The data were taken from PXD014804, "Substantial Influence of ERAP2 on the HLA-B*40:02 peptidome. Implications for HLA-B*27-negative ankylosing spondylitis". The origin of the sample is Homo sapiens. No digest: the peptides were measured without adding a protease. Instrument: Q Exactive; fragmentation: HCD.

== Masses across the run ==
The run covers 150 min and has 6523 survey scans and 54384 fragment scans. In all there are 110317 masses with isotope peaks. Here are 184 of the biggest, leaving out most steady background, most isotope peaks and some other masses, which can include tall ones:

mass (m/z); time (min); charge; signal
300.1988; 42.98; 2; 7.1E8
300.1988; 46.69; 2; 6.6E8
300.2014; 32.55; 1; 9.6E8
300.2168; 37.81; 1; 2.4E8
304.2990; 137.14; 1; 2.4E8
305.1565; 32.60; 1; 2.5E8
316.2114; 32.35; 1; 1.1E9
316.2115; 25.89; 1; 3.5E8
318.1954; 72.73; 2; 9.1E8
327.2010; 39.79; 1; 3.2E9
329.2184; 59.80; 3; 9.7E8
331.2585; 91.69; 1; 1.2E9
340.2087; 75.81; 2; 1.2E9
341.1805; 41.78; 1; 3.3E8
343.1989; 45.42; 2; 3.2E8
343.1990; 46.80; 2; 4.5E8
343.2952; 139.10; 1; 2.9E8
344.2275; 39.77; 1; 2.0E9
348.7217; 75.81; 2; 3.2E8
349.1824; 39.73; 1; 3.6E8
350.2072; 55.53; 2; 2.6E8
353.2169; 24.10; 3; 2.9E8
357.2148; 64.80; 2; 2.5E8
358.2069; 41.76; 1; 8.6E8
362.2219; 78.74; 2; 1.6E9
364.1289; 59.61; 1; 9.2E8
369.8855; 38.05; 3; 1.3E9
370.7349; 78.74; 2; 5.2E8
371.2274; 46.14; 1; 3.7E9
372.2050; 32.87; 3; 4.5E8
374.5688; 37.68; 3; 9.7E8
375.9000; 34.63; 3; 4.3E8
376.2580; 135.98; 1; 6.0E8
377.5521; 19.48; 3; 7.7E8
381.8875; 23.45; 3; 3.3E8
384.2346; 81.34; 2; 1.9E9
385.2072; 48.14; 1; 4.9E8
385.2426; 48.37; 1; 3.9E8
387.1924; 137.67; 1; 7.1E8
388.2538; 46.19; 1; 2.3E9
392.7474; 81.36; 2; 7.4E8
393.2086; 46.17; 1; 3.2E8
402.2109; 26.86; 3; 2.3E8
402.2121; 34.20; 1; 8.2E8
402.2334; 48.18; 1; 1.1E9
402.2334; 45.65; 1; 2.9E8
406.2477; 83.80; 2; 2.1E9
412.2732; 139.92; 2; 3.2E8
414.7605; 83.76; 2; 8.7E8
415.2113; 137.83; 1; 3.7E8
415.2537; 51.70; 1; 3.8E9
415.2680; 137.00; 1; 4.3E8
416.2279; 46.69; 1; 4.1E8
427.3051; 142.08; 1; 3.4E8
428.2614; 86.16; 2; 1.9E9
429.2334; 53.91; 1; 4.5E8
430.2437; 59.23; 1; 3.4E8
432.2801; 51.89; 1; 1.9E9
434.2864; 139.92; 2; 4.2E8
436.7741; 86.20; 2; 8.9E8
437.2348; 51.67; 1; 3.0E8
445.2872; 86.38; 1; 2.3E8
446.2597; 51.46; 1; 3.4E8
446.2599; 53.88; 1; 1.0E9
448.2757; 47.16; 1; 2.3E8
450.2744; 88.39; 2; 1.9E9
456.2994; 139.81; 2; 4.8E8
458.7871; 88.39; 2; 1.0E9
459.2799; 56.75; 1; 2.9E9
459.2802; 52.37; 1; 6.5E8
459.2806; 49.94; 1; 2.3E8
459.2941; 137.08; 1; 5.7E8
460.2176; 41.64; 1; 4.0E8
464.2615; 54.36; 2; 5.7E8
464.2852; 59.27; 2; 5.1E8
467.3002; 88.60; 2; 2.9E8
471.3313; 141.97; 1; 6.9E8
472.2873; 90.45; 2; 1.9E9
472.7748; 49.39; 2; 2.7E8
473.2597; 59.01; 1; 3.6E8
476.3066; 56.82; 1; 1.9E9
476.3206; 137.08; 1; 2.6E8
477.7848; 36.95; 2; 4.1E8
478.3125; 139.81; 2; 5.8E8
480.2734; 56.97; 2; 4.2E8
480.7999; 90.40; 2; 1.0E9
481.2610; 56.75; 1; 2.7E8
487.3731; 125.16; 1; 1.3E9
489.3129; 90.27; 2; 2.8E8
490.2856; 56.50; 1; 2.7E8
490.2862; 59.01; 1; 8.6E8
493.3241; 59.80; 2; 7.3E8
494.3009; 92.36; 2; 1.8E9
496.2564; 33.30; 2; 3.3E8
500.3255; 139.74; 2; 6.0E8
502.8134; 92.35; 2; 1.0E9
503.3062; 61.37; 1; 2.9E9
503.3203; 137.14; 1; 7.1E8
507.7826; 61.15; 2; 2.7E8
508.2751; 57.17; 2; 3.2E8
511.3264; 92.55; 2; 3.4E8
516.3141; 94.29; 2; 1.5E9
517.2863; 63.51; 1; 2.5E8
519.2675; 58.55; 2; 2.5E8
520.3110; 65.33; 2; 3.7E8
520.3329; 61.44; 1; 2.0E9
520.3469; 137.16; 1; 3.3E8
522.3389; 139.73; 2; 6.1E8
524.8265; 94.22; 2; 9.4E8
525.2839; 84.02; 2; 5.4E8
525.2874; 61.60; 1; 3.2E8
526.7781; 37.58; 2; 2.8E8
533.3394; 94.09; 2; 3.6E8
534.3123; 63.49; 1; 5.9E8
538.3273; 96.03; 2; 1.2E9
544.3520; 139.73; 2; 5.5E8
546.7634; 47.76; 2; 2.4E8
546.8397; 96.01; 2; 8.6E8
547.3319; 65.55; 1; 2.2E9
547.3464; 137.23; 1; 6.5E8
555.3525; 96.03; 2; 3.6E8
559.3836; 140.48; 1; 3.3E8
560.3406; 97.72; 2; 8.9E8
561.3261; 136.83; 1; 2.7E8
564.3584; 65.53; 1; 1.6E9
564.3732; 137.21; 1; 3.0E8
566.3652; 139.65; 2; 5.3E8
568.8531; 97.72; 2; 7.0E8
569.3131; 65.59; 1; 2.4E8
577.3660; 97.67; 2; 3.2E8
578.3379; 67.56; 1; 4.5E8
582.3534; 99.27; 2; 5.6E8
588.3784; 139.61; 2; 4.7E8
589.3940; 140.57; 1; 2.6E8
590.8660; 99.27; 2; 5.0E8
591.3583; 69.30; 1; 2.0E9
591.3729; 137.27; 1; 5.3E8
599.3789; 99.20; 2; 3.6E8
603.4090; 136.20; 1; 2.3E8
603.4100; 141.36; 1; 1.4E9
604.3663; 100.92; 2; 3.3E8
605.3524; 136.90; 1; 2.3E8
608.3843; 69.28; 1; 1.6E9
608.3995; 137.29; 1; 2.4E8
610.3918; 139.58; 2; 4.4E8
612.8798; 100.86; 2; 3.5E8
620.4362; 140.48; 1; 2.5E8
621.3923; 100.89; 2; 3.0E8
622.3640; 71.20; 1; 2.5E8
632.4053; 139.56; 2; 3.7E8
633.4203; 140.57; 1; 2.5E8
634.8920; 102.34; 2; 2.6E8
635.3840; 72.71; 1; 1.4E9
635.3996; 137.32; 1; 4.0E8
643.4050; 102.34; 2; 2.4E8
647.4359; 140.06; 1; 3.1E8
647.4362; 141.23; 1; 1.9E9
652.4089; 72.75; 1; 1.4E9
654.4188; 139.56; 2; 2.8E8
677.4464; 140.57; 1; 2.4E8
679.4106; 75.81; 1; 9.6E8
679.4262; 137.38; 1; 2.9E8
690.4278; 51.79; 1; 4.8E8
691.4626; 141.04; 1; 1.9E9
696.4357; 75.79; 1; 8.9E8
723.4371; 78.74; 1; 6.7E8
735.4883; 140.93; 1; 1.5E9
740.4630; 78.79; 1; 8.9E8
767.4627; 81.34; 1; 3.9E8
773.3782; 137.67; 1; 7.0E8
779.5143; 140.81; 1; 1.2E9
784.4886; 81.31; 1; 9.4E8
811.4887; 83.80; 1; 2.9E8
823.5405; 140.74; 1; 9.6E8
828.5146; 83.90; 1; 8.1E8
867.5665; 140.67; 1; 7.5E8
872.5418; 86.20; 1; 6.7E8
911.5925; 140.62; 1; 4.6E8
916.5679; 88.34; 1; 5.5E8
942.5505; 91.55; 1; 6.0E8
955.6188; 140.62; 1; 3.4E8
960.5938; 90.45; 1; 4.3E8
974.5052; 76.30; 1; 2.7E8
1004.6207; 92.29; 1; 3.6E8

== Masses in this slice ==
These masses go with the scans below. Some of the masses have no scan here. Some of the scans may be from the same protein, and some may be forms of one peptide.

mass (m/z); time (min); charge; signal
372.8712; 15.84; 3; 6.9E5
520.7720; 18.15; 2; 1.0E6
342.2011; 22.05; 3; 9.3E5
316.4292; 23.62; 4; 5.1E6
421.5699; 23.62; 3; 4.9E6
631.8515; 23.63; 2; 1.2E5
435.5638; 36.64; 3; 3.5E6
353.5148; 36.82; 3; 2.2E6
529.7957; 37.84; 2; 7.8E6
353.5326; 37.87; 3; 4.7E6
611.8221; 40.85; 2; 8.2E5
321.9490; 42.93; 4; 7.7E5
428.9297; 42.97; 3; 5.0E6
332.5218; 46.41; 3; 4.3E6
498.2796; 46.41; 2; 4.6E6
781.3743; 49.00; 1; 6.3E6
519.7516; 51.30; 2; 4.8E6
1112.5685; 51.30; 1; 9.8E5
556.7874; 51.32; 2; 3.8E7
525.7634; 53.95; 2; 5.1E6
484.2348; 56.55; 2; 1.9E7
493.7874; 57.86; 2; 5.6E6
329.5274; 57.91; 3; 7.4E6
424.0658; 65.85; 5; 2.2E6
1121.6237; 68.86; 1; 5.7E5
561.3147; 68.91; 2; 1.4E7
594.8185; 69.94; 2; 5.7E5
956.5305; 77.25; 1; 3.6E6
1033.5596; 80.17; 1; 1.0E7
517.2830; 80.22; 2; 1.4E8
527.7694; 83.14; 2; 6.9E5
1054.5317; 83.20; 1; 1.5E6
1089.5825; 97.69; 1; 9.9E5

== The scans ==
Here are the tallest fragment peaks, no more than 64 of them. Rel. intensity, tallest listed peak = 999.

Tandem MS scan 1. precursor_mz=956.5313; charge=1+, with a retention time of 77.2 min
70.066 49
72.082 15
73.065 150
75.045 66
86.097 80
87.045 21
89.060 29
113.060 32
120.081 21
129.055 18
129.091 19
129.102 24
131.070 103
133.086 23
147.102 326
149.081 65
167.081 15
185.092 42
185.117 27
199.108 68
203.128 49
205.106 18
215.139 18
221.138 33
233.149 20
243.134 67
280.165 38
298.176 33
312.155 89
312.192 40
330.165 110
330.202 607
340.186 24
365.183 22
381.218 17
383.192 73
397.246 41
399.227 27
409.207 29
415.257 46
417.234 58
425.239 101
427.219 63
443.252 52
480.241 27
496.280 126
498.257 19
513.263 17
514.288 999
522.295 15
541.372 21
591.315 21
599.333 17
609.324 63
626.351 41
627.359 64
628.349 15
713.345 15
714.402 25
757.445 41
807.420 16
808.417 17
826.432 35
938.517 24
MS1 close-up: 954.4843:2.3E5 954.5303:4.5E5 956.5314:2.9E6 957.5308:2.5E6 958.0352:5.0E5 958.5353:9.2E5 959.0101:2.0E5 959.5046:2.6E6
Candidates:
- LESLPSPTL [99%]
Peak identities: 233.149 [y2]; 330.202 [y3]; 417.234 [y4]; 514.288 [y5]; 714.402 [y7]; 243.134 [b2]; 330.165 [b3]; 443.252 [b4]; 312.192 [y3-18]; 399.227 [y4-18]; 496.280 [y5-18]; 425.239 [b4-18]; 522.295 [b5-18]; 609.324 [b6-18]; 807.420 [b8-18]; 215.139 [a2]; 415.257 [a4]; 938.517 [prec-18]; 167.081 [PS-18 internal]; 185.092 [PS internal]; 199.108 [PT internal]; 280.165 [SLP-18 internal]; 298.176 [SLP internal]; 383.192 [PSPT internal]; 427.219 [ESLP internal]; 70.066 [imm. P]; 86.097 [imm. L/I]
Looks chimeric with: AEPTVTNIL (1+), giving 498.257 [b5]; 713.345 [b7]; 757.445 [y7]; 826.432 [b8]

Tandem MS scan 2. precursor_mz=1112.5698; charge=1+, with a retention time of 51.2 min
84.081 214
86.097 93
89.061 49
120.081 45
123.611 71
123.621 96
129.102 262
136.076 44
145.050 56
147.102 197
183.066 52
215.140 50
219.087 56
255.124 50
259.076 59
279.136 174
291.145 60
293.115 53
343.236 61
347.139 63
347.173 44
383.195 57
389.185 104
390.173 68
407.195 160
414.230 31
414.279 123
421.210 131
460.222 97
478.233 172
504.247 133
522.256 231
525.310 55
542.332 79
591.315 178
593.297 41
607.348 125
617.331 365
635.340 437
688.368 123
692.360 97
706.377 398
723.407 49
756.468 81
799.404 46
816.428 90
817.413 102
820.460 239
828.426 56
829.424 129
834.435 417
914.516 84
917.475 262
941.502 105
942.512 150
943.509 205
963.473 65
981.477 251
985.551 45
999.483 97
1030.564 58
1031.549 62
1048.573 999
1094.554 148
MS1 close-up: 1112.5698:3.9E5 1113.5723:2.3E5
Candidates:
- YEKTIAQM(+15.99)I [99%]
Peak identities: 279.136 [y2]; 407.195 [y3]; 478.233 [y4]; 591.315 [y5]; 692.360 [y6]; 820.460 [y7]; 293.115 [b2]; 421.210 [b3]; 522.256 [b4]; 635.340 [b5]; 706.377 [b6]; 834.435 [b7]; 981.477 [b8]; 215.140 [y2-64]; 389.185 [y3-18]; 460.222 [y4-18]; 504.247 [b4-18]; 617.331 [b5-18]; 688.368 [b6-18]; 816.428 [b7-18]; 817.413 [b7-17]; 917.475 [b8-64]; 607.348 [a5]; 1048.573 [prec-64]; 1094.554 [prec-18]; 343.236 [KTI internal]; 347.139 [AQM(+15.99) internal]; 84.081 [imm. K-17]; 86.097 [imm. L/I]; 136.076 [imm. Y]

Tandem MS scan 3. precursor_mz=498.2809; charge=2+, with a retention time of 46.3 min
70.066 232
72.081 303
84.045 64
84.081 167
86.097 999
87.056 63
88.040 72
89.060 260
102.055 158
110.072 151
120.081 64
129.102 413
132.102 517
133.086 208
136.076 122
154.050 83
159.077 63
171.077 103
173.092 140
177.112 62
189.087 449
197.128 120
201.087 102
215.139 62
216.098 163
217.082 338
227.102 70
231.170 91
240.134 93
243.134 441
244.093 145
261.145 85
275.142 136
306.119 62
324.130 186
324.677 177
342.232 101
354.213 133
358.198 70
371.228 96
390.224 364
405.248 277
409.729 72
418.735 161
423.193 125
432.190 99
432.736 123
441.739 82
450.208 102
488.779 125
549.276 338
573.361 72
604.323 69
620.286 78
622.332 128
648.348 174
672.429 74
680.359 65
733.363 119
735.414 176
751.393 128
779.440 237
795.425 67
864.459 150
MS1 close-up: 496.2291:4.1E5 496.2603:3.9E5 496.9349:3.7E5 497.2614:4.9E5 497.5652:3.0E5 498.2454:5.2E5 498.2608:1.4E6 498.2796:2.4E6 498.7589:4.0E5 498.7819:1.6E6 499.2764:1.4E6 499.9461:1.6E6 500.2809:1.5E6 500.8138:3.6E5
Candidates:
- GEHVKAIEI [99%]
Peak identities: 132.102 [y1]; 261.145 [y2]; 573.361 [y5]; 672.429 [y6]; 405.248 [y7^2+]; 324.130 [b3]; 622.332 [b6]; 735.414 [b7]; 864.459 [b8]; 432.736 [b8^2+]; 243.134 [y2-18]; 306.119 [b3-18]; 604.323 [b6-18]; 159.077 [a2]; 72.081 [imm. V]; 84.045 [imm. E-18]; 84.081 [imm. K-17]; 86.097 [imm. L/I]; 102.055 [imm. E]; 110.072 [imm. H]

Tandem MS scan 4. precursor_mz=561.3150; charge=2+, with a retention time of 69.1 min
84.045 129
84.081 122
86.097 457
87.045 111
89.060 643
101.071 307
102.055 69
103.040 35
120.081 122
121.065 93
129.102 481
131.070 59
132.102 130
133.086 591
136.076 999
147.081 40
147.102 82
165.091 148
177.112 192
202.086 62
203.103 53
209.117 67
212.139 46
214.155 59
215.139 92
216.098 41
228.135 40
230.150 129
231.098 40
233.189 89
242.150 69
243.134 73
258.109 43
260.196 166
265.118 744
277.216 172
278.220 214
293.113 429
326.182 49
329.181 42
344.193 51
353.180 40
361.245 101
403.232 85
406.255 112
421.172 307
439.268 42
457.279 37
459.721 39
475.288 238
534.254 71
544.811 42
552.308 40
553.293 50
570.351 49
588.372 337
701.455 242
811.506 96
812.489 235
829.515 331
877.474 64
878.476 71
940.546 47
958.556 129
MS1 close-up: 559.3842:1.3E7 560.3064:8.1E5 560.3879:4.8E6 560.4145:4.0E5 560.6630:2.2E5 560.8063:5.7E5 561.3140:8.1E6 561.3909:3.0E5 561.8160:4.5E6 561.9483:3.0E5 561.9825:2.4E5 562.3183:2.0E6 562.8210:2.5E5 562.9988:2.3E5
Candidates:
- YEQILNTKL [99%]
Peak identities: 132.102 [y1]; 260.196 [y2]; 361.245 [y3]; 475.288 [y4]; 588.372 [y5]; 701.455 [y6]; 829.515 [y7]; 958.556 [y8]; 293.113 [b2]; 421.172 [b3]; 534.254 [b4]; 457.279 [y4-18]; 811.506 [y7-18]; 812.489 [y7-17]; 406.255 [y7-18^2+]; 940.546 [y8-18]; 265.118 [a2]; 552.308 [prec-18^2+]; 212.139 [TK-18 internal]; 214.155 [QI-28 internal]; 216.098 [NT internal]; 228.135 [LN internal]; 230.150 [TK internal]; 242.150 [QI internal]; 258.109 [EQ internal]; 326.182 [NTK-18 internal]; 329.181 [LNT internal]; 344.193 [NTK internal]; 84.045 [imm. E-18]; 84.081 [imm. K-17]; 86.097 [imm. L/I]; 101.071 [imm. Q]; 102.055 [imm. E]; 136.076 [imm. Y]

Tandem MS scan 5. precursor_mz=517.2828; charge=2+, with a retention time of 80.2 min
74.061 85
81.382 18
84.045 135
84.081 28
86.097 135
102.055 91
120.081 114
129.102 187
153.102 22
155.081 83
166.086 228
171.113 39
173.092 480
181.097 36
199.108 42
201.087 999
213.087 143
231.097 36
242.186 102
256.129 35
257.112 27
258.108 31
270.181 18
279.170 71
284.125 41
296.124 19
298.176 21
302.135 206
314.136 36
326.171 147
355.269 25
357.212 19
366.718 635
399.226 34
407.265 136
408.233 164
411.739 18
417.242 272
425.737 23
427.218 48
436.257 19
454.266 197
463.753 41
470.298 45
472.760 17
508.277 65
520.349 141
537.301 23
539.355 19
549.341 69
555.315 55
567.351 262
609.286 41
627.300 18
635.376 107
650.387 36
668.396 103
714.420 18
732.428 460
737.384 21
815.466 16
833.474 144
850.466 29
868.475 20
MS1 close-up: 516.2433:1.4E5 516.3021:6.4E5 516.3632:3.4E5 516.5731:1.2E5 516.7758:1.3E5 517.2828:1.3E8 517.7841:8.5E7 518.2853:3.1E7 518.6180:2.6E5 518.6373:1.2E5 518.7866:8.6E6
Candidates:
- AETPDIKLF [99%]
Peak identities: 166.086 [y1]; 279.170 [y2]; 407.265 [y3]; 520.349 [y4]; 635.376 [y5]; 732.428 [y6]; 366.718 [y6^2+]; 833.474 [y7]; 417.242 [y7^2+]; 201.087 [b2]; 302.135 [b3]; 627.300 [b6]; 868.475 [b8]; 714.420 [y6-18]; 815.466 [y7-18]; 408.233 [y7-18^2+]; 472.760 [y8-18^2+]; 284.125 [b3-18]; 609.286 [b6-18]; 737.384 [b7-18]; 850.466 [b8-18]; 425.737 [b8-18^2+]; 173.092 [a2]; 508.277 [prec-18^2+]; 171.113 [TP-28 internal]; 181.097 [TP-18 internal]; 199.108 [TP internal]; 213.087 [PD internal]; 231.097 [ET internal]; 242.186 [IK internal]; 296.124 [TPD-18 internal]; 314.136 [TPD internal]; 326.171 [PDI internal]; 355.269 [IKL internal]; 357.212 [DIK internal]; 427.218 [TPDI internal]; 454.266 [PDIK internal]; 470.298 [DIKL internal]; 567.351 [PDIKL internal]; 74.061 [imm. T]; 84.045 [imm. E-18]; 84.081 [imm. K-17]; 86.097 [imm. L/I]; 102.055 [imm. E]; 120.081 [imm. F]

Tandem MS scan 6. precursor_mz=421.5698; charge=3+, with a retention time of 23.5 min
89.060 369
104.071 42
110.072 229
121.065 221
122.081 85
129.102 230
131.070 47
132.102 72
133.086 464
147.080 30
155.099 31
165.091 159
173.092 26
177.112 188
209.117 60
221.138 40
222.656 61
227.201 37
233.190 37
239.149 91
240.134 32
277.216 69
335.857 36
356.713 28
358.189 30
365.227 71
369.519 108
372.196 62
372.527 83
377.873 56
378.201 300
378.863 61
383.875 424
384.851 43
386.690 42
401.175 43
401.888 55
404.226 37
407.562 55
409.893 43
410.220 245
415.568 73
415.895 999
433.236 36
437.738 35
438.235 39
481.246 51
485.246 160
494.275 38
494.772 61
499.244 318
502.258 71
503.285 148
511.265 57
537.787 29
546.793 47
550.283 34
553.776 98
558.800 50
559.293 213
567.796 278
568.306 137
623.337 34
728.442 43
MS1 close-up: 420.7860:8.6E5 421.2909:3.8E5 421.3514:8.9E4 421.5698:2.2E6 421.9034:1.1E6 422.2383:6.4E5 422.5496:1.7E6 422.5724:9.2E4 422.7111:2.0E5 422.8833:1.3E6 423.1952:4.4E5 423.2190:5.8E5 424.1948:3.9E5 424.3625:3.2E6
Candidates:
- KEFERERRL [98%]
Peak identities: 132.102 [y1]; 222.656 [y3^2+]; 365.227 [y5^2+]; 503.285 [y7^2+]; 335.857 [y7^3+]; 356.713 [y5-17^2+]; 494.275 [y7-18^2+]; 494.772 [y7-17^2+]; 558.800 [y8-18^2+]; 559.293 [y8-17^2+]; 240.134 [b2-18]; 121.065 [b2-17^2+]; 415.568 [prec-18^3+]; 415.895 [prec-17^3+]

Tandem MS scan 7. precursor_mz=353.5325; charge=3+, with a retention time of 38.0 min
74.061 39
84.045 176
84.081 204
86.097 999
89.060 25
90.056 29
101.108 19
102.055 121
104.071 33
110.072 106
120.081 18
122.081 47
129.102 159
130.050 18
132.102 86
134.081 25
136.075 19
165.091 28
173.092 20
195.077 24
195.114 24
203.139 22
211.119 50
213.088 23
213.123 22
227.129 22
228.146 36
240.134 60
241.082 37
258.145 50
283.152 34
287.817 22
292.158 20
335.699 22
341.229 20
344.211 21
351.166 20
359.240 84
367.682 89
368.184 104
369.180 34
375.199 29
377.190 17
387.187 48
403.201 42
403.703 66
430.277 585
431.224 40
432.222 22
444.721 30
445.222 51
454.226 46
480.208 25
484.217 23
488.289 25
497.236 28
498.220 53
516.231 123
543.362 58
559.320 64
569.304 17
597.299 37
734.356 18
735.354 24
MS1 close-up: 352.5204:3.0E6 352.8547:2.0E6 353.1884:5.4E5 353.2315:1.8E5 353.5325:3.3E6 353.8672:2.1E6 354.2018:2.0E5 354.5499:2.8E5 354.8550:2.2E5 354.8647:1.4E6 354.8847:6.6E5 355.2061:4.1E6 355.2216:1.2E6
Candidates:
- KEEEIARIA [99%]
Peak identities: 90.056 [y1]; 203.139 [y2]; 359.240 [y3]; 430.277 [y4]; 543.362 [y5]; 258.145 [b2]; 387.187 [b3]; 516.231 [b4]; 341.229 [y3-18]; 240.134 [b2-18]; 369.180 [b3-18]; 498.220 [b4-18]; 101.108 [a1]; 228.146 [AR internal]; 84.045 [imm. E-18]; 84.081 [imm. K-17]; 86.097 [imm. L/I]; 102.055 [imm. E]

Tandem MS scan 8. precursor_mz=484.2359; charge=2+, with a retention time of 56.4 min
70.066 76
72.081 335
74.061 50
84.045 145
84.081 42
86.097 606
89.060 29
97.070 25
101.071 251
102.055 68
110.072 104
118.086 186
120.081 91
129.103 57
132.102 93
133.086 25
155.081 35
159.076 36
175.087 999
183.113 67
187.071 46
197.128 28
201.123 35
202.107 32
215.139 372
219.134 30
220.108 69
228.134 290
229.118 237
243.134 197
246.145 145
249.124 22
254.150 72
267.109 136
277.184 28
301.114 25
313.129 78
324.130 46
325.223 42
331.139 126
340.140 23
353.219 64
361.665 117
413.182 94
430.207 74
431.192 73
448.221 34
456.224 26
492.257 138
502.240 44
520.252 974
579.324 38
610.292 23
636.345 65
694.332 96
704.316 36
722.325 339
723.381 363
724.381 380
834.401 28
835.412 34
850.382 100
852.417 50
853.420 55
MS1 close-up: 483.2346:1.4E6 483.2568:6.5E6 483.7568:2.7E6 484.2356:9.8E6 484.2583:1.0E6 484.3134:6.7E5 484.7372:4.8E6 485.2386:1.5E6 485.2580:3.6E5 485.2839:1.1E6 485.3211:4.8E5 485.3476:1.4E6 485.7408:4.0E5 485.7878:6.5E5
Candidates: no confident match

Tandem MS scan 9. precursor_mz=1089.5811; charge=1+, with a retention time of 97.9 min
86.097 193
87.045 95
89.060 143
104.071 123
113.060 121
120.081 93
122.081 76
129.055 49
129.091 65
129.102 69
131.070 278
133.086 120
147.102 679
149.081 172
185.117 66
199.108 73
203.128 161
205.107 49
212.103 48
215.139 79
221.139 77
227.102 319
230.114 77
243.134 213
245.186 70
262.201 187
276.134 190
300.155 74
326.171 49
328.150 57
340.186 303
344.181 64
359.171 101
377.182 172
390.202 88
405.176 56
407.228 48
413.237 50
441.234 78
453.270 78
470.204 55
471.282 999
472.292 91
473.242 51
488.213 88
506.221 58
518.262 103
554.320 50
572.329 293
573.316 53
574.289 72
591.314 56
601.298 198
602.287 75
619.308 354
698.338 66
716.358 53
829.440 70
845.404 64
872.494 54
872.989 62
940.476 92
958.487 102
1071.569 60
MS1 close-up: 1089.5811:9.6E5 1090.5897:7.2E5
Candidates:
- LEFQTPELL [99%]
Peak identities: 245.186 [y2]; 471.282 [y4]; 572.329 [y5]; 243.134 [b2]; 390.202 [b3]; 518.262 [b4]; 619.308 [b5]; 716.358 [b6]; 845.404 [b7]; 958.487 [b8]; 453.270 [y4-18]; 554.320 [y5-18]; 829.440 [y7-18]; 601.298 [b5-18]; 602.287 [b5-17]; 940.476 [b8-18]; 215.139 [a2]; 591.314 [a5]; 1071.569 [prec-18]; 199.108 [TP internal]; 212.103 [QT-18 internal]; 227.102 [PE internal]; 230.114 [QT internal]; 276.134 [FQ internal]; 328.150 [TPE internal]; 340.186 [PEL internal]; 359.171 [FQT-18 internal]; 377.182 [FQT internal]; 405.176 [EFQ internal]; 441.234 [TPEL internal]; 506.221 [EFQT internal]; 86.097 [imm. L/I]; 120.081 [imm. F]

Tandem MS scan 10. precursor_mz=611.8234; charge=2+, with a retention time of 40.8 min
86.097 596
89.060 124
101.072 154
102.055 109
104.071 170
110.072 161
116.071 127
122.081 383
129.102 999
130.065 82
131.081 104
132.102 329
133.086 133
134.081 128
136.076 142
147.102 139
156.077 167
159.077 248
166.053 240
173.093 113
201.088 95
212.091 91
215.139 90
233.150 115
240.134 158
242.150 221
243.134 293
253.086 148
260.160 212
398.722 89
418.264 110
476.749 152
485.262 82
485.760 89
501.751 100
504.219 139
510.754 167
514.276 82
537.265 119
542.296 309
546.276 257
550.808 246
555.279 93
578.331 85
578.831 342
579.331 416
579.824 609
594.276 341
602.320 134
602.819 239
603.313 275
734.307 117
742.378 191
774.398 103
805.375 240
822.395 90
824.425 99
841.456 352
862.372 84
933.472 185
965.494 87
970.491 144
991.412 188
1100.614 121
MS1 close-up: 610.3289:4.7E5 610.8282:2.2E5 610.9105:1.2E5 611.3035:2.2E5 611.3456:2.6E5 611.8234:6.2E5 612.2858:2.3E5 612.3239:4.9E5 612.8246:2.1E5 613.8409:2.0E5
Candidates:
- KEGEM(+15.99)TLKSAL [98%]
Peak identities: 132.102 [y1]; 418.264 [y4]; 965.494 [y9]; 805.375 [b7]; 933.472 [b8]; 510.754 [b9^2+]; 546.276 [b10^2+]; 240.134 [b2-18]; 501.751 [b9-18^2+]; 537.265 [b10-18^2+]; 579.824 [prec-64^2+]; 602.819 [prec-18^2+]; 603.313 [prec-17^2+]; 86.097 [imm. L/I]; 102.055 [imm. E]

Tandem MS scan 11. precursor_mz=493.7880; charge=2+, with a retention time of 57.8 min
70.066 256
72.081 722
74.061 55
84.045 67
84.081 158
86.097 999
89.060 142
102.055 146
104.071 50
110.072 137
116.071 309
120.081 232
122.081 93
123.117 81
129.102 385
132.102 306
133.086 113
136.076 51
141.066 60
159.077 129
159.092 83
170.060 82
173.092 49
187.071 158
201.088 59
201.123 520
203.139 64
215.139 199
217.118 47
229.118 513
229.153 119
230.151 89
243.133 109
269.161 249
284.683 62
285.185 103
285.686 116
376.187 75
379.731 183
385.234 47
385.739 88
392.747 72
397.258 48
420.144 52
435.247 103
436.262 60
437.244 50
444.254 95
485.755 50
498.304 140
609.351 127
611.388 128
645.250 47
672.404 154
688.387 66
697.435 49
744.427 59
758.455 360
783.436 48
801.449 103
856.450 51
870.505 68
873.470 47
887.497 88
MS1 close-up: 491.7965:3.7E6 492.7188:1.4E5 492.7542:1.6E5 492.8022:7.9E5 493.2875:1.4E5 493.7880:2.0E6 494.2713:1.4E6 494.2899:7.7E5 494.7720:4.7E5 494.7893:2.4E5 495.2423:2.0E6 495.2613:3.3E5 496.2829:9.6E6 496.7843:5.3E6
Candidates:
- VEFLTKHL [99%]
Peak identities: 132.102 [y1]; 269.161 [y2]; 397.258 [y3]; 498.304 [y4]; 611.388 [y5]; 758.455 [y6]; 379.731 [y6^2+]; 887.497 [y7]; 444.254 [y7^2+]; 229.118 [b2]; 376.187 [b3]; 435.247 [y7-18^2+]; 201.123 [a2]; 215.139 [LT internal]; 230.151 [TK internal]; 72.081 [imm. V]; 74.061 [imm. T]; 84.045 [imm. E-18]; 84.081 [imm. K-17]; 86.097 [imm. L/I]; 102.055 [imm. E]; 110.072 [imm. H]; 120.081 [imm. F]

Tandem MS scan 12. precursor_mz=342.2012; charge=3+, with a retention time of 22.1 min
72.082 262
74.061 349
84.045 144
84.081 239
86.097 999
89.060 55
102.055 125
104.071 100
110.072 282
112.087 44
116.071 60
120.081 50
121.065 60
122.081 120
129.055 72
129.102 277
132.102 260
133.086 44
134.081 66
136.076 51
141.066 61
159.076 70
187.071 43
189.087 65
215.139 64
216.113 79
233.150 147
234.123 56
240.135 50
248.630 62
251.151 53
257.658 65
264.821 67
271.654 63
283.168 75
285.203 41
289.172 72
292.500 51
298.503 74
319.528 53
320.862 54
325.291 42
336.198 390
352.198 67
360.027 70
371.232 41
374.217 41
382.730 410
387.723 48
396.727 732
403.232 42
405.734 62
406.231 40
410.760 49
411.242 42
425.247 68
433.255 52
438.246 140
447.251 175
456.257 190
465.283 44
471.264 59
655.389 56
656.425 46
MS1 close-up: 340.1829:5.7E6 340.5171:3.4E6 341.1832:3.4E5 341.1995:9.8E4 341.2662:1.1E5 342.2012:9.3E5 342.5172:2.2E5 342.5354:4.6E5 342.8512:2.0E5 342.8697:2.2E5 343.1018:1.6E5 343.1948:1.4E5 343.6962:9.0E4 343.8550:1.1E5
Candidates:
- GERKAIHTL [99%]
Peak identities: 132.102 [y1]; 233.150 [y2]; 187.071 [b2]; 471.264 [b4]; 271.654 [b5^2+]; 655.389 [b6]; 396.727 [b7^2+]; 447.251 [b8^2+]; 215.139 [y2-18]; 352.198 [y3-18]; 465.283 [y4-18]; 410.760 [y7-18^2+]; 387.723 [b7-18^2+]; 438.246 [b8-18^2+]; 159.076 [a2]; 336.198 [prec-18^3+]; 251.151 [IH internal]; 285.203 [RK internal]; 74.061 [imm. T]; 84.045 [imm. E-18]; 84.081 [imm. K-17]; 86.097 [imm. L/I]; 102.055 [imm. E]; 110.072 [imm. H]; 112.087 [imm. R-17]

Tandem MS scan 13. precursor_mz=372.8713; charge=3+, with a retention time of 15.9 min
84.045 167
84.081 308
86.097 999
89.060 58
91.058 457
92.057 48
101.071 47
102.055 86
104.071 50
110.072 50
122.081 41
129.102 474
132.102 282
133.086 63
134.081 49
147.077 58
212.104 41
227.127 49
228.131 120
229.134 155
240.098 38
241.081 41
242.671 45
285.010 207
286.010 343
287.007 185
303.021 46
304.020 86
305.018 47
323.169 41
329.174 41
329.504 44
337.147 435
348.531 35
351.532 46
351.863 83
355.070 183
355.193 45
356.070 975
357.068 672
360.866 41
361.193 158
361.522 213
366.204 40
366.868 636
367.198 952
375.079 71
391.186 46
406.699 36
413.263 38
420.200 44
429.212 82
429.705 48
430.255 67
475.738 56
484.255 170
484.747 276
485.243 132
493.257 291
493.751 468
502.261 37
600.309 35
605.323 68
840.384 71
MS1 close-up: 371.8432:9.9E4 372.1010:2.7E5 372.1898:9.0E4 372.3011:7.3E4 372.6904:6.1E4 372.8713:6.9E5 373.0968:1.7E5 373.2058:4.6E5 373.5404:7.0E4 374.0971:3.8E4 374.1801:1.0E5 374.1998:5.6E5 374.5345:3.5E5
Candidates:
- QEKDREAKL [98%]
Peak identities: 132.102 [y1]; 366.204 [y6^2+]; 430.255 [y7^2+]; 329.174 [b5^2+]; 429.212 [b7^2+]; 493.257 [b8^2+]; 240.098 [b2-18]; 241.081 [b2-17]; 840.384 [b7-17]; 420.200 [b7-18^2+]; 484.255 [b8-18^2+]; 484.747 [b8-17^2+]; 101.071 [a1]; 366.868 [prec-18^3+]; 367.198 [prec-17^3+]; 84.045 [imm. E-18]; 84.081 [imm. K-17]; 86.097 [imm. L/I]; 102.055 [imm. E]

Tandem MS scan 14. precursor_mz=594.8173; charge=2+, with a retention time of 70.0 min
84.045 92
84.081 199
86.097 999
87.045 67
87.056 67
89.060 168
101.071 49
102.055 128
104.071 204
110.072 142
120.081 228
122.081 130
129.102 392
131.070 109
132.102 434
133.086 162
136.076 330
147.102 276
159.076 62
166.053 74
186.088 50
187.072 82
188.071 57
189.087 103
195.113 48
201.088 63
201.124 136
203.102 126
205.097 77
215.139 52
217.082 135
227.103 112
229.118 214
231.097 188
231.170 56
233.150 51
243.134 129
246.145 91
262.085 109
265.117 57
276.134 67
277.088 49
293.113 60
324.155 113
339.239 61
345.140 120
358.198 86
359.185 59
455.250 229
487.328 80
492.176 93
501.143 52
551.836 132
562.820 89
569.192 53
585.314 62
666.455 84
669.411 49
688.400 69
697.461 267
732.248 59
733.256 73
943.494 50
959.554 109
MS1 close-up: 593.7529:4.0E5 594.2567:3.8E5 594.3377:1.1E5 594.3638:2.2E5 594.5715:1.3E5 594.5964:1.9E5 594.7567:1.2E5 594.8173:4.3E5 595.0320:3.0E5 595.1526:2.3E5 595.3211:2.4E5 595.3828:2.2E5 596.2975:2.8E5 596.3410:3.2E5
Candidates:
- TENM(+15.99)PIKINL [99%]
Peak identities: 132.102 [y1]; 246.145 [y2]; 487.328 [y4]; 697.461 [y6]; 231.097 [b2]; 345.140 [b3]; 492.176 [b4]; 943.494 [b8]; 229.118 [y2-17]; 203.102 [a2]; 562.820 [prec-64^2+]; 339.239 [PIK internal]; 84.045 [imm. E-18]; 84.081 [imm. K-17]; 86.097 [imm. L/I]; 87.056 [imm. N]; 102.055 [imm. E]

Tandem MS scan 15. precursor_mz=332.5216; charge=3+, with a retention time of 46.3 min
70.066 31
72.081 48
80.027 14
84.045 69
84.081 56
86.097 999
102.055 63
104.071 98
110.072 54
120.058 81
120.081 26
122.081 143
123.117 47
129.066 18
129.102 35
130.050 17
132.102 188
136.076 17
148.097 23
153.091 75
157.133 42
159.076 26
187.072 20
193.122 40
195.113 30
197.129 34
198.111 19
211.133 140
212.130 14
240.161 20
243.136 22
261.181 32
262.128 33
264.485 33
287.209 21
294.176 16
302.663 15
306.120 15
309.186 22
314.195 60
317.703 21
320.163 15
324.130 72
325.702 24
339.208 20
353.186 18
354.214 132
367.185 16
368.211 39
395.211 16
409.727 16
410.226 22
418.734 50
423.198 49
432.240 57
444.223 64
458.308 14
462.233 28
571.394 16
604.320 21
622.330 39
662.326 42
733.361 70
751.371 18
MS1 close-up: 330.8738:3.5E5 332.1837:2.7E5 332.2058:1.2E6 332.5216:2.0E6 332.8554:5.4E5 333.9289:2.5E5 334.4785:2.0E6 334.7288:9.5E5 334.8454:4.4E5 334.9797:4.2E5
Same neutral mass as scan 3, at another charge and at about the same time. Shared peaks include that scan's b3, b6 and y1.
Candidates:
- GEHVKAIEI [99%]
Peak identities: 132.102 [y1]; 187.072 [b2]; 324.130 [b3]; 423.198 [b4]; 622.330 [b6]; 368.211 [b7^2+]; 243.136 [y2-18]; 306.120 [b3-18]; 604.320 [b6-18]; 302.663 [b6-18^2+]; 159.076 [a2]; 72.081 [imm. V]; 84.045 [imm. E-18]; 84.081 [imm. K-17]; 86.097 [imm. L/I]; 102.055 [imm. E]; 110.072 [imm. H]

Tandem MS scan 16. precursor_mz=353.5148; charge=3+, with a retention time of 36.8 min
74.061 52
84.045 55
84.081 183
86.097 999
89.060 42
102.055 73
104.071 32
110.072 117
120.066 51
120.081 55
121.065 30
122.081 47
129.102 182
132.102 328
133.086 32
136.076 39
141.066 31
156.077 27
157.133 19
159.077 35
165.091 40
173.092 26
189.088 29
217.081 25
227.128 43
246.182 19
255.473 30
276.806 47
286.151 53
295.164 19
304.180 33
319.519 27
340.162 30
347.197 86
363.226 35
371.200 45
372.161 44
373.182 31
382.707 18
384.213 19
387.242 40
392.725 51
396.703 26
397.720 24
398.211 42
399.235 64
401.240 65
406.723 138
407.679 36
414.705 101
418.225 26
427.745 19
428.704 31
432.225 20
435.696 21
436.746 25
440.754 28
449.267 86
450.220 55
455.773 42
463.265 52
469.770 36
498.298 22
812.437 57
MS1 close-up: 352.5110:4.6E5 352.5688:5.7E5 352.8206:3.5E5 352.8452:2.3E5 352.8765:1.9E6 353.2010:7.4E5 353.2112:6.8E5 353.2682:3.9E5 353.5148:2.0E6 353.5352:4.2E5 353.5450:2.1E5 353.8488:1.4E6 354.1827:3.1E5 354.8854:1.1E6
Candidates:
- SEKHNM(+15.99)IAL [85%]
Peak identities: 132.102 [y1]; 217.081 [b2]; 173.092 [b3^2+]; 372.161 [b6^2+]; 428.704 [b7^2+]; 189.088 [a2]; 84.045 [imm. E-18]; 84.081 [imm. K-17]; 86.097 [imm. L/I]; 102.055 [imm. E]; 110.072 [imm. H]

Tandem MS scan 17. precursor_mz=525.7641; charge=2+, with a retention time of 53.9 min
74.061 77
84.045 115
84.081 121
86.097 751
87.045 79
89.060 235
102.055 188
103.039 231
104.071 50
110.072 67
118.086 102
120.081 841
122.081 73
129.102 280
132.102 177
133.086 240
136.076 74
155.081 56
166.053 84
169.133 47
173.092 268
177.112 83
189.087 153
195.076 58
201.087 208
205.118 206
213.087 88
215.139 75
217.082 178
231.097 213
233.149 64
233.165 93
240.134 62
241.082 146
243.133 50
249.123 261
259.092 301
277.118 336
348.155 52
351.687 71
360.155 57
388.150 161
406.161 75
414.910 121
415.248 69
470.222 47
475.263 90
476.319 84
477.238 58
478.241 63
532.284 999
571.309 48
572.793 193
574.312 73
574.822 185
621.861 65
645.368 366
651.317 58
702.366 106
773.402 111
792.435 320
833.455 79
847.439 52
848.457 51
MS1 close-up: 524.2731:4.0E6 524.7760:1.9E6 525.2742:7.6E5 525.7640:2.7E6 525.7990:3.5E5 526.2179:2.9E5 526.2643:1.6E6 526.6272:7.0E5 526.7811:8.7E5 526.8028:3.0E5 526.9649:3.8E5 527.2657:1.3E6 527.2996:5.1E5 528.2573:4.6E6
Candidates:
- EEFLGNRSV [99%]
Peak identities: 118.086 [y1]; 205.118 [y2]; 475.263 [y4]; 532.284 [y5]; 645.368 [y6]; 792.435 [y7]; 259.092 [b2]; 406.161 [b3]; 241.082 [b2-18]; 388.150 [b3-18]; 102.055 [a1]; 231.097 [a2]; 249.123 [EF-28 internal]; 277.118 [EF internal]; 84.045 [imm. E-18]; 86.097 [imm. L/I]; 120.081 [imm. F]

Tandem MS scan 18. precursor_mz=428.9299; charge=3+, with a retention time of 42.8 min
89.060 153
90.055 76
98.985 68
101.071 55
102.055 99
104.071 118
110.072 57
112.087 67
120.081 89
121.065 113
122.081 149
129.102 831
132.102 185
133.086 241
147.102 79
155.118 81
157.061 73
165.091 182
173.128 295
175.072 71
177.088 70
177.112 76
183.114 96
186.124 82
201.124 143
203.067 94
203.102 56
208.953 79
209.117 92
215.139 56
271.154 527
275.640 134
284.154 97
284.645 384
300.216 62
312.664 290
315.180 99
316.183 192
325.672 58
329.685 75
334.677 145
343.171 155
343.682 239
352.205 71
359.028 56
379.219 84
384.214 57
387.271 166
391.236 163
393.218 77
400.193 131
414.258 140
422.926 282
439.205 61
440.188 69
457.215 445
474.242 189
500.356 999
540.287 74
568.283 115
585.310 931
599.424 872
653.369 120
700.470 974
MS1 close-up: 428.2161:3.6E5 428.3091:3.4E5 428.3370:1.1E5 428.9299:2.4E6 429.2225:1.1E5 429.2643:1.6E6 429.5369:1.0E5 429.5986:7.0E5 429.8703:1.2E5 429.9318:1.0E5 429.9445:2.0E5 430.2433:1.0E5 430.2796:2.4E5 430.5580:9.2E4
Candidates:
- RENGKTVIRVL [99%]
Peak identities: 132.102 [y1]; 387.271 [y3]; 500.356 [y4]; 599.424 [y5]; 300.216 [y5^2+]; 700.470 [y6]; 400.193 [b3]; 457.215 [b4]; 585.310 [b5]; 343.682 [b6^2+]; 393.218 [b7^2+]; 439.205 [b4-18]; 440.188 [b4-17]; 568.283 [b5-17]; 284.154 [b5-18^2+]; 284.645 [b5-17^2+]; 334.677 [b6-18^2+]; 384.214 [b7-18^2+]; 422.926 [prec-18^3+]; 173.128 [TV-28 internal]; 183.114 [TV-18 internal]; 186.124 [GK internal]; 201.124 [TV internal]; 102.055 [imm. E]; 112.087 [imm. R-17]

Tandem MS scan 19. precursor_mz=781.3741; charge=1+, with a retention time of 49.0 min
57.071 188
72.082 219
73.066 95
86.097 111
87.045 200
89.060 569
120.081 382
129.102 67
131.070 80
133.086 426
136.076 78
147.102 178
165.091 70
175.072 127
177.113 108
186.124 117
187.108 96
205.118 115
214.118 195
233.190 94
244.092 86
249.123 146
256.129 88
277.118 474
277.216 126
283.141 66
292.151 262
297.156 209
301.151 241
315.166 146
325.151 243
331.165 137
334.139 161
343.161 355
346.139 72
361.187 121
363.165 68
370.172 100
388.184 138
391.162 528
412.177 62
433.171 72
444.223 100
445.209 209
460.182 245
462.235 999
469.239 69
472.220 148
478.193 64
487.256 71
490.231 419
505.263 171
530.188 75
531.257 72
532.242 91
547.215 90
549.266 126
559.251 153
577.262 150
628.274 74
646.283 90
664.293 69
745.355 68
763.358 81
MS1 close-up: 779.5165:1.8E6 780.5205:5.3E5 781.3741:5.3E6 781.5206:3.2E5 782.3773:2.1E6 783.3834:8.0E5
Candidates:
- FEGGVSSV [99%]
Peak identities: 205.118 [y2]; 292.151 [y3]; 505.263 [y6]; 277.118 [b2]; 334.139 [b3]; 391.162 [b4]; 490.231 [b5]; 577.262 [b6]; 664.293 [b7]; 187.108 [y2-18]; 487.256 [y6-18]; 472.220 [b5-18]; 559.251 [b6-18]; 646.283 [b7-18]; 249.123 [a2]; 363.165 [a4]; 462.235 [a5]; 549.266 [a6]; 763.358 [prec-18]; 214.118 [GGV internal]; 244.092 [EGG internal]; 301.151 [GGVS internal]; 343.161 [EGGV internal]; 72.082 [imm. V]; 120.081 [imm. F]

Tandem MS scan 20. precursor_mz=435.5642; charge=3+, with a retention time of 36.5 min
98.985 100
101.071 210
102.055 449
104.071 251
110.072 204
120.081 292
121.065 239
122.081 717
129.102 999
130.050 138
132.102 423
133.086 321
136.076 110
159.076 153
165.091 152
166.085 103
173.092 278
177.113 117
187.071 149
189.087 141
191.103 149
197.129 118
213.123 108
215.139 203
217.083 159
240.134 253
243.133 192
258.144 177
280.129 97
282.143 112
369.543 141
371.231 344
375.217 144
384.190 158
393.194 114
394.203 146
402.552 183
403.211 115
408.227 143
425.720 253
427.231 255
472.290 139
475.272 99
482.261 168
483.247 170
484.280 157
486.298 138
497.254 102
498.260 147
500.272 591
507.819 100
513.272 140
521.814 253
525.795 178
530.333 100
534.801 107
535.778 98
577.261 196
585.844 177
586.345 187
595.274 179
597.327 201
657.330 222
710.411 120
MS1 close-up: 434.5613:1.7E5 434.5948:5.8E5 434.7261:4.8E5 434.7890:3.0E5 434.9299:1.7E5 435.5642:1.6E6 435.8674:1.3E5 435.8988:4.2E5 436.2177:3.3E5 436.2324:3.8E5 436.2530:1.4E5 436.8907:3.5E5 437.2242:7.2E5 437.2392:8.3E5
Candidates:
- KELEPLKEM(+15.99)TA [75%]
- KELEPLKEMTS [25%]
More than one sequence is compatible with the scan.
Peak identities for the leading candidate: 191.103 [y2]; 595.274 [y5]; 403.211 [y7^2+]; 258.144 [b2]; 371.231 [b3]; 500.272 [b4]; 597.327 [b5]; 710.411 [b6]; 484.280 [b8^2+]; 173.092 [y2-18]; 577.261 [y5-18]; 394.203 [y7-18^2+]; 240.134 [b2-18]; 121.065 [b2-17^2+]; 177.113 [b3-18^2+]; 482.261 [b4-18]; 483.247 [b4-17]; 475.272 [b8-18^2+]; 102.055 [imm. E]

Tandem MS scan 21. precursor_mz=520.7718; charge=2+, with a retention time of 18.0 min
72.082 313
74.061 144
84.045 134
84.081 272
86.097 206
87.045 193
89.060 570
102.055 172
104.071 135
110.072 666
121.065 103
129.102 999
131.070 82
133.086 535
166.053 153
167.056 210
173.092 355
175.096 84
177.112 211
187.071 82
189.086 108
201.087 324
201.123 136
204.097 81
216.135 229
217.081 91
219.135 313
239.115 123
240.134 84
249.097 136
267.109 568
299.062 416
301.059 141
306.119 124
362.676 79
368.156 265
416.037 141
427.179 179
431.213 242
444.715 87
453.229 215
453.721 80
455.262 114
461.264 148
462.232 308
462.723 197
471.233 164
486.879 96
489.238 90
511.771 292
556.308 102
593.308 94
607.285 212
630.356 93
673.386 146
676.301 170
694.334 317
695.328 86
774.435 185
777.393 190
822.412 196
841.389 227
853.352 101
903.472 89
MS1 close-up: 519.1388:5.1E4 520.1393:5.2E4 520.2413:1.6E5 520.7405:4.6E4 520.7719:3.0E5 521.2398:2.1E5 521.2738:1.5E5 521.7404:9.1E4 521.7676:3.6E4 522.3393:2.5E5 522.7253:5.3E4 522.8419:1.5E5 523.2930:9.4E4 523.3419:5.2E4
Candidates:
- HETPAASKTV [99%]
Peak identities: 219.135 [y2]; 673.386 [y7]; 774.435 [y8]; 903.472 [y9]; 267.109 [b2]; 368.156 [b3]; 607.285 [b6]; 822.412 [b8]; 462.232 [b9^2+]; 201.123 [y2-18]; 249.097 [b2-18]; 676.301 [b7-18]; 453.229 [b9-18^2+]; 453.721 [b9-17^2+]; 239.115 [a2]; 511.771 [prec-18^2+]; 240.134 [PAA internal]; 455.262 [PAASK internal]; 556.308 [PAASKT internal]; 72.082 [imm. V]; 74.061 [imm. T]; 84.045 [imm. E-18]; 84.081 [imm. K-17]; 102.055 [imm. E]; 110.072 [imm. H]

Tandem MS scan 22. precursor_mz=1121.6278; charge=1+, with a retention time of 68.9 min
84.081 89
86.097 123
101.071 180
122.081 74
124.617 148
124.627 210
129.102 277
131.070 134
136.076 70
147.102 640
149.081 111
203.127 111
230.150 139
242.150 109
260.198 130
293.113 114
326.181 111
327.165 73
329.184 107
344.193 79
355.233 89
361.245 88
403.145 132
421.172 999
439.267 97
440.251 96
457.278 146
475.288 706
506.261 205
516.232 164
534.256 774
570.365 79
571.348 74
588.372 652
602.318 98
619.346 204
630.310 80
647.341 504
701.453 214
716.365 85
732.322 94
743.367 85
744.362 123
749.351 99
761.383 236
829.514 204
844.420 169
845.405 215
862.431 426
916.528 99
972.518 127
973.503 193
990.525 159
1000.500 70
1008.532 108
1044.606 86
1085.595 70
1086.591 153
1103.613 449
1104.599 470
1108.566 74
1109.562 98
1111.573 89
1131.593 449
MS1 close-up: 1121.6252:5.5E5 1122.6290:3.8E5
Same neutral mass as scan 4, in a different charge state and at about the same time. Recurring here: that scan's b3, b4, y2, y3, y4, y5, y6 and y7.
Candidates:
- YEQILNTKL [90%]
Peak identities: 260.198 [y2]; 361.245 [y3]; 475.288 [y4]; 588.372 [y5]; 701.453 [y6]; 829.514 [y7]; 293.113 [b2]; 421.172 [b3]; 534.256 [b4]; 647.341 [b5]; 761.383 [b6]; 862.431 [b7]; 990.525 [b8]; 457.278 [y4-18]; 570.365 [y5-18]; 571.348 [y5-17]; 630.310 [b5-17]; 743.367 [b6-18]; 744.362 [b6-17]; 844.420 [b7-18]; 845.405 [b7-17]; 972.518 [b8-18]; 973.503 [b8-17]; 506.261 [a4]; 619.346 [a5]; 1103.613 [prec-18]; 1104.599 [prec-17]; 230.150 [TK internal]; 242.150 [QI internal]; 326.181 [NTK-18 internal]; 329.184 [LNT internal]; 344.193 [NTK internal]; 355.233 [QIL internal]; 84.081 [imm. K-17]; 86.097 [imm. L/I]; 101.071 [imm. Q]; 136.076 [imm. Y]

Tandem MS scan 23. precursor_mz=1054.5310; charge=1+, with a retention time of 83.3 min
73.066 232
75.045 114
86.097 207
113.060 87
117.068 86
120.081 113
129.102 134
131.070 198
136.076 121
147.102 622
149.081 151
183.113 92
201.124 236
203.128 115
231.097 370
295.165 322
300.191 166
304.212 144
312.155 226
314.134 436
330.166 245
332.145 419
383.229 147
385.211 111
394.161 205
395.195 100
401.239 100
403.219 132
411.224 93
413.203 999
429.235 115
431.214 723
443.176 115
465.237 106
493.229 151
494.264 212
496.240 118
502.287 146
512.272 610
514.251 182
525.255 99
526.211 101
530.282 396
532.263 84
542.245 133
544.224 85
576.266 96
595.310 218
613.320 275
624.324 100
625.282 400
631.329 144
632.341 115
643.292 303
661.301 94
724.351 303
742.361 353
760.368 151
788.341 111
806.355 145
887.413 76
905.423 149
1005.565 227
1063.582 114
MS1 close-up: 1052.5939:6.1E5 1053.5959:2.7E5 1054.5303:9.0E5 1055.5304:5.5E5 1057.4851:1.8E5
Candidates:
- TETVVTEYL [99%]
Peak identities: 295.165 [y2]; 525.255 [y4]; 624.324 [y5]; 231.097 [b2]; 332.145 [b3]; 431.214 [b4]; 530.282 [b5]; 631.329 [b6]; 760.368 [b7]; 413.203 [b4-18]; 512.272 [b5-18]; 613.320 [b6-18]; 742.361 [b7-18]; 905.423 [b8-18]; 403.219 [a4]; 502.287 [a5]; 183.113 [TV-18 internal]; 201.124 [TV internal]; 300.191 [TVV internal]; 312.155 [ETV-18 internal]; 330.166 [ETV internal]; 394.161 [TEY internal]; 401.239 [TVVT internal]; 429.235 [ETVV internal]; 493.229 [VTEY internal]; 86.097 [imm. L/I]; 136.076 [imm. Y]

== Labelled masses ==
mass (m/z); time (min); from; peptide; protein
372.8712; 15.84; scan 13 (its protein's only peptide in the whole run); QEKDREAKL; POLR3D (rests on one peptide)
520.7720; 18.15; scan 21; HETPAASKTV; BTBD1
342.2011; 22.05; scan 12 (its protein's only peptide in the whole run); GERKAIHTL; TASOR2 (rests on one peptide)
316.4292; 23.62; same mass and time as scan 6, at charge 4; KEFERERRL; NDUFB7
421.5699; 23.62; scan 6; KEFERERRL; NDUFB7
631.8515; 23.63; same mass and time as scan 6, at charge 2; KEFERERRL; NDUFB7
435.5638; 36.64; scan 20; KELEPLKEM(+15.99)TA (uncertain); MOB3A, if the peptide is right
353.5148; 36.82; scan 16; SEKHNM(+15.99)IAL; SPG11
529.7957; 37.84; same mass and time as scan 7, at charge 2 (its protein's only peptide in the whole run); KEEEIARIA; TCEA2 (rests on one peptide)
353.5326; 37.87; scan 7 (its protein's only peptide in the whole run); KEEEIARIA; TCEA2 (rests on one peptide)
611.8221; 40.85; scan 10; KEGEM(+15.99)TLKSAL; PSMA4
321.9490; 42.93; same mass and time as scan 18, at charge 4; RENGKTVIRVL; PSMA4
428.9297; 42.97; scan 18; RENGKTVIRVL; PSMA4
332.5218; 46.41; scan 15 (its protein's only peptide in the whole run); GEHVKAIEI; IFT122 (rests on one peptide)
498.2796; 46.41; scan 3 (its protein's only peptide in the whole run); GEHVKAIEI; IFT122 (rests on one peptide)
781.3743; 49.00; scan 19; FEGGVSSV; CAPZB
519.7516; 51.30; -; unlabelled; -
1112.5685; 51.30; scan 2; YEKTIAQM(+15.99)I; TACC1 (or a close relative)
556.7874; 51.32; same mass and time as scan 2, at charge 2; YEKTIAQM(+15.99)I; TACC1 (or a close relative)
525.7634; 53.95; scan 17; EEFLGNRSV; ZNF277
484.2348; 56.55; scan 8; unlabelled; -
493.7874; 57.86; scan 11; VEFLTKHL; BTBD1
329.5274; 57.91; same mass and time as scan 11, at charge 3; VEFLTKHL; BTBD1
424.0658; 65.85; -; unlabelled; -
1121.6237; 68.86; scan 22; YEQILNTKL; AKIRIN1
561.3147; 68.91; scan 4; YEQILNTKL; AKIRIN1
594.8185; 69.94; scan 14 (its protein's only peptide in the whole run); TENM(+15.99)PIKINL; EIF2S1 (rests on one peptide)
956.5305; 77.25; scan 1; LESLPSPTL; CD58
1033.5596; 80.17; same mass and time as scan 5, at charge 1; AETPDIKLF; RPS5
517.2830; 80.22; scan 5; AETPDIKLF; RPS5
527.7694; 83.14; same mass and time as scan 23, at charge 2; TETVVTEYL; EIF4G2
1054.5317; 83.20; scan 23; TETVVTEYL; EIF4G2
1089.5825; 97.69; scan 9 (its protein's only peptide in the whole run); LEFQTPELL; YTHDC2 (rests on one peptide)

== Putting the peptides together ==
- Scans 10 and 18: 2 peptides of Proteasome subunit alpha type-4 (PSMA4, P25789). These scans cover residues 180-190 and 218-228 of its 261 residues.
- Scans 11 and 21: 2 peptides of BTB/POZ domain-containing protein 1 (BTBD1, Q9H0C5). These scans cover residues 168-175 and 446-455 of its 482 residues.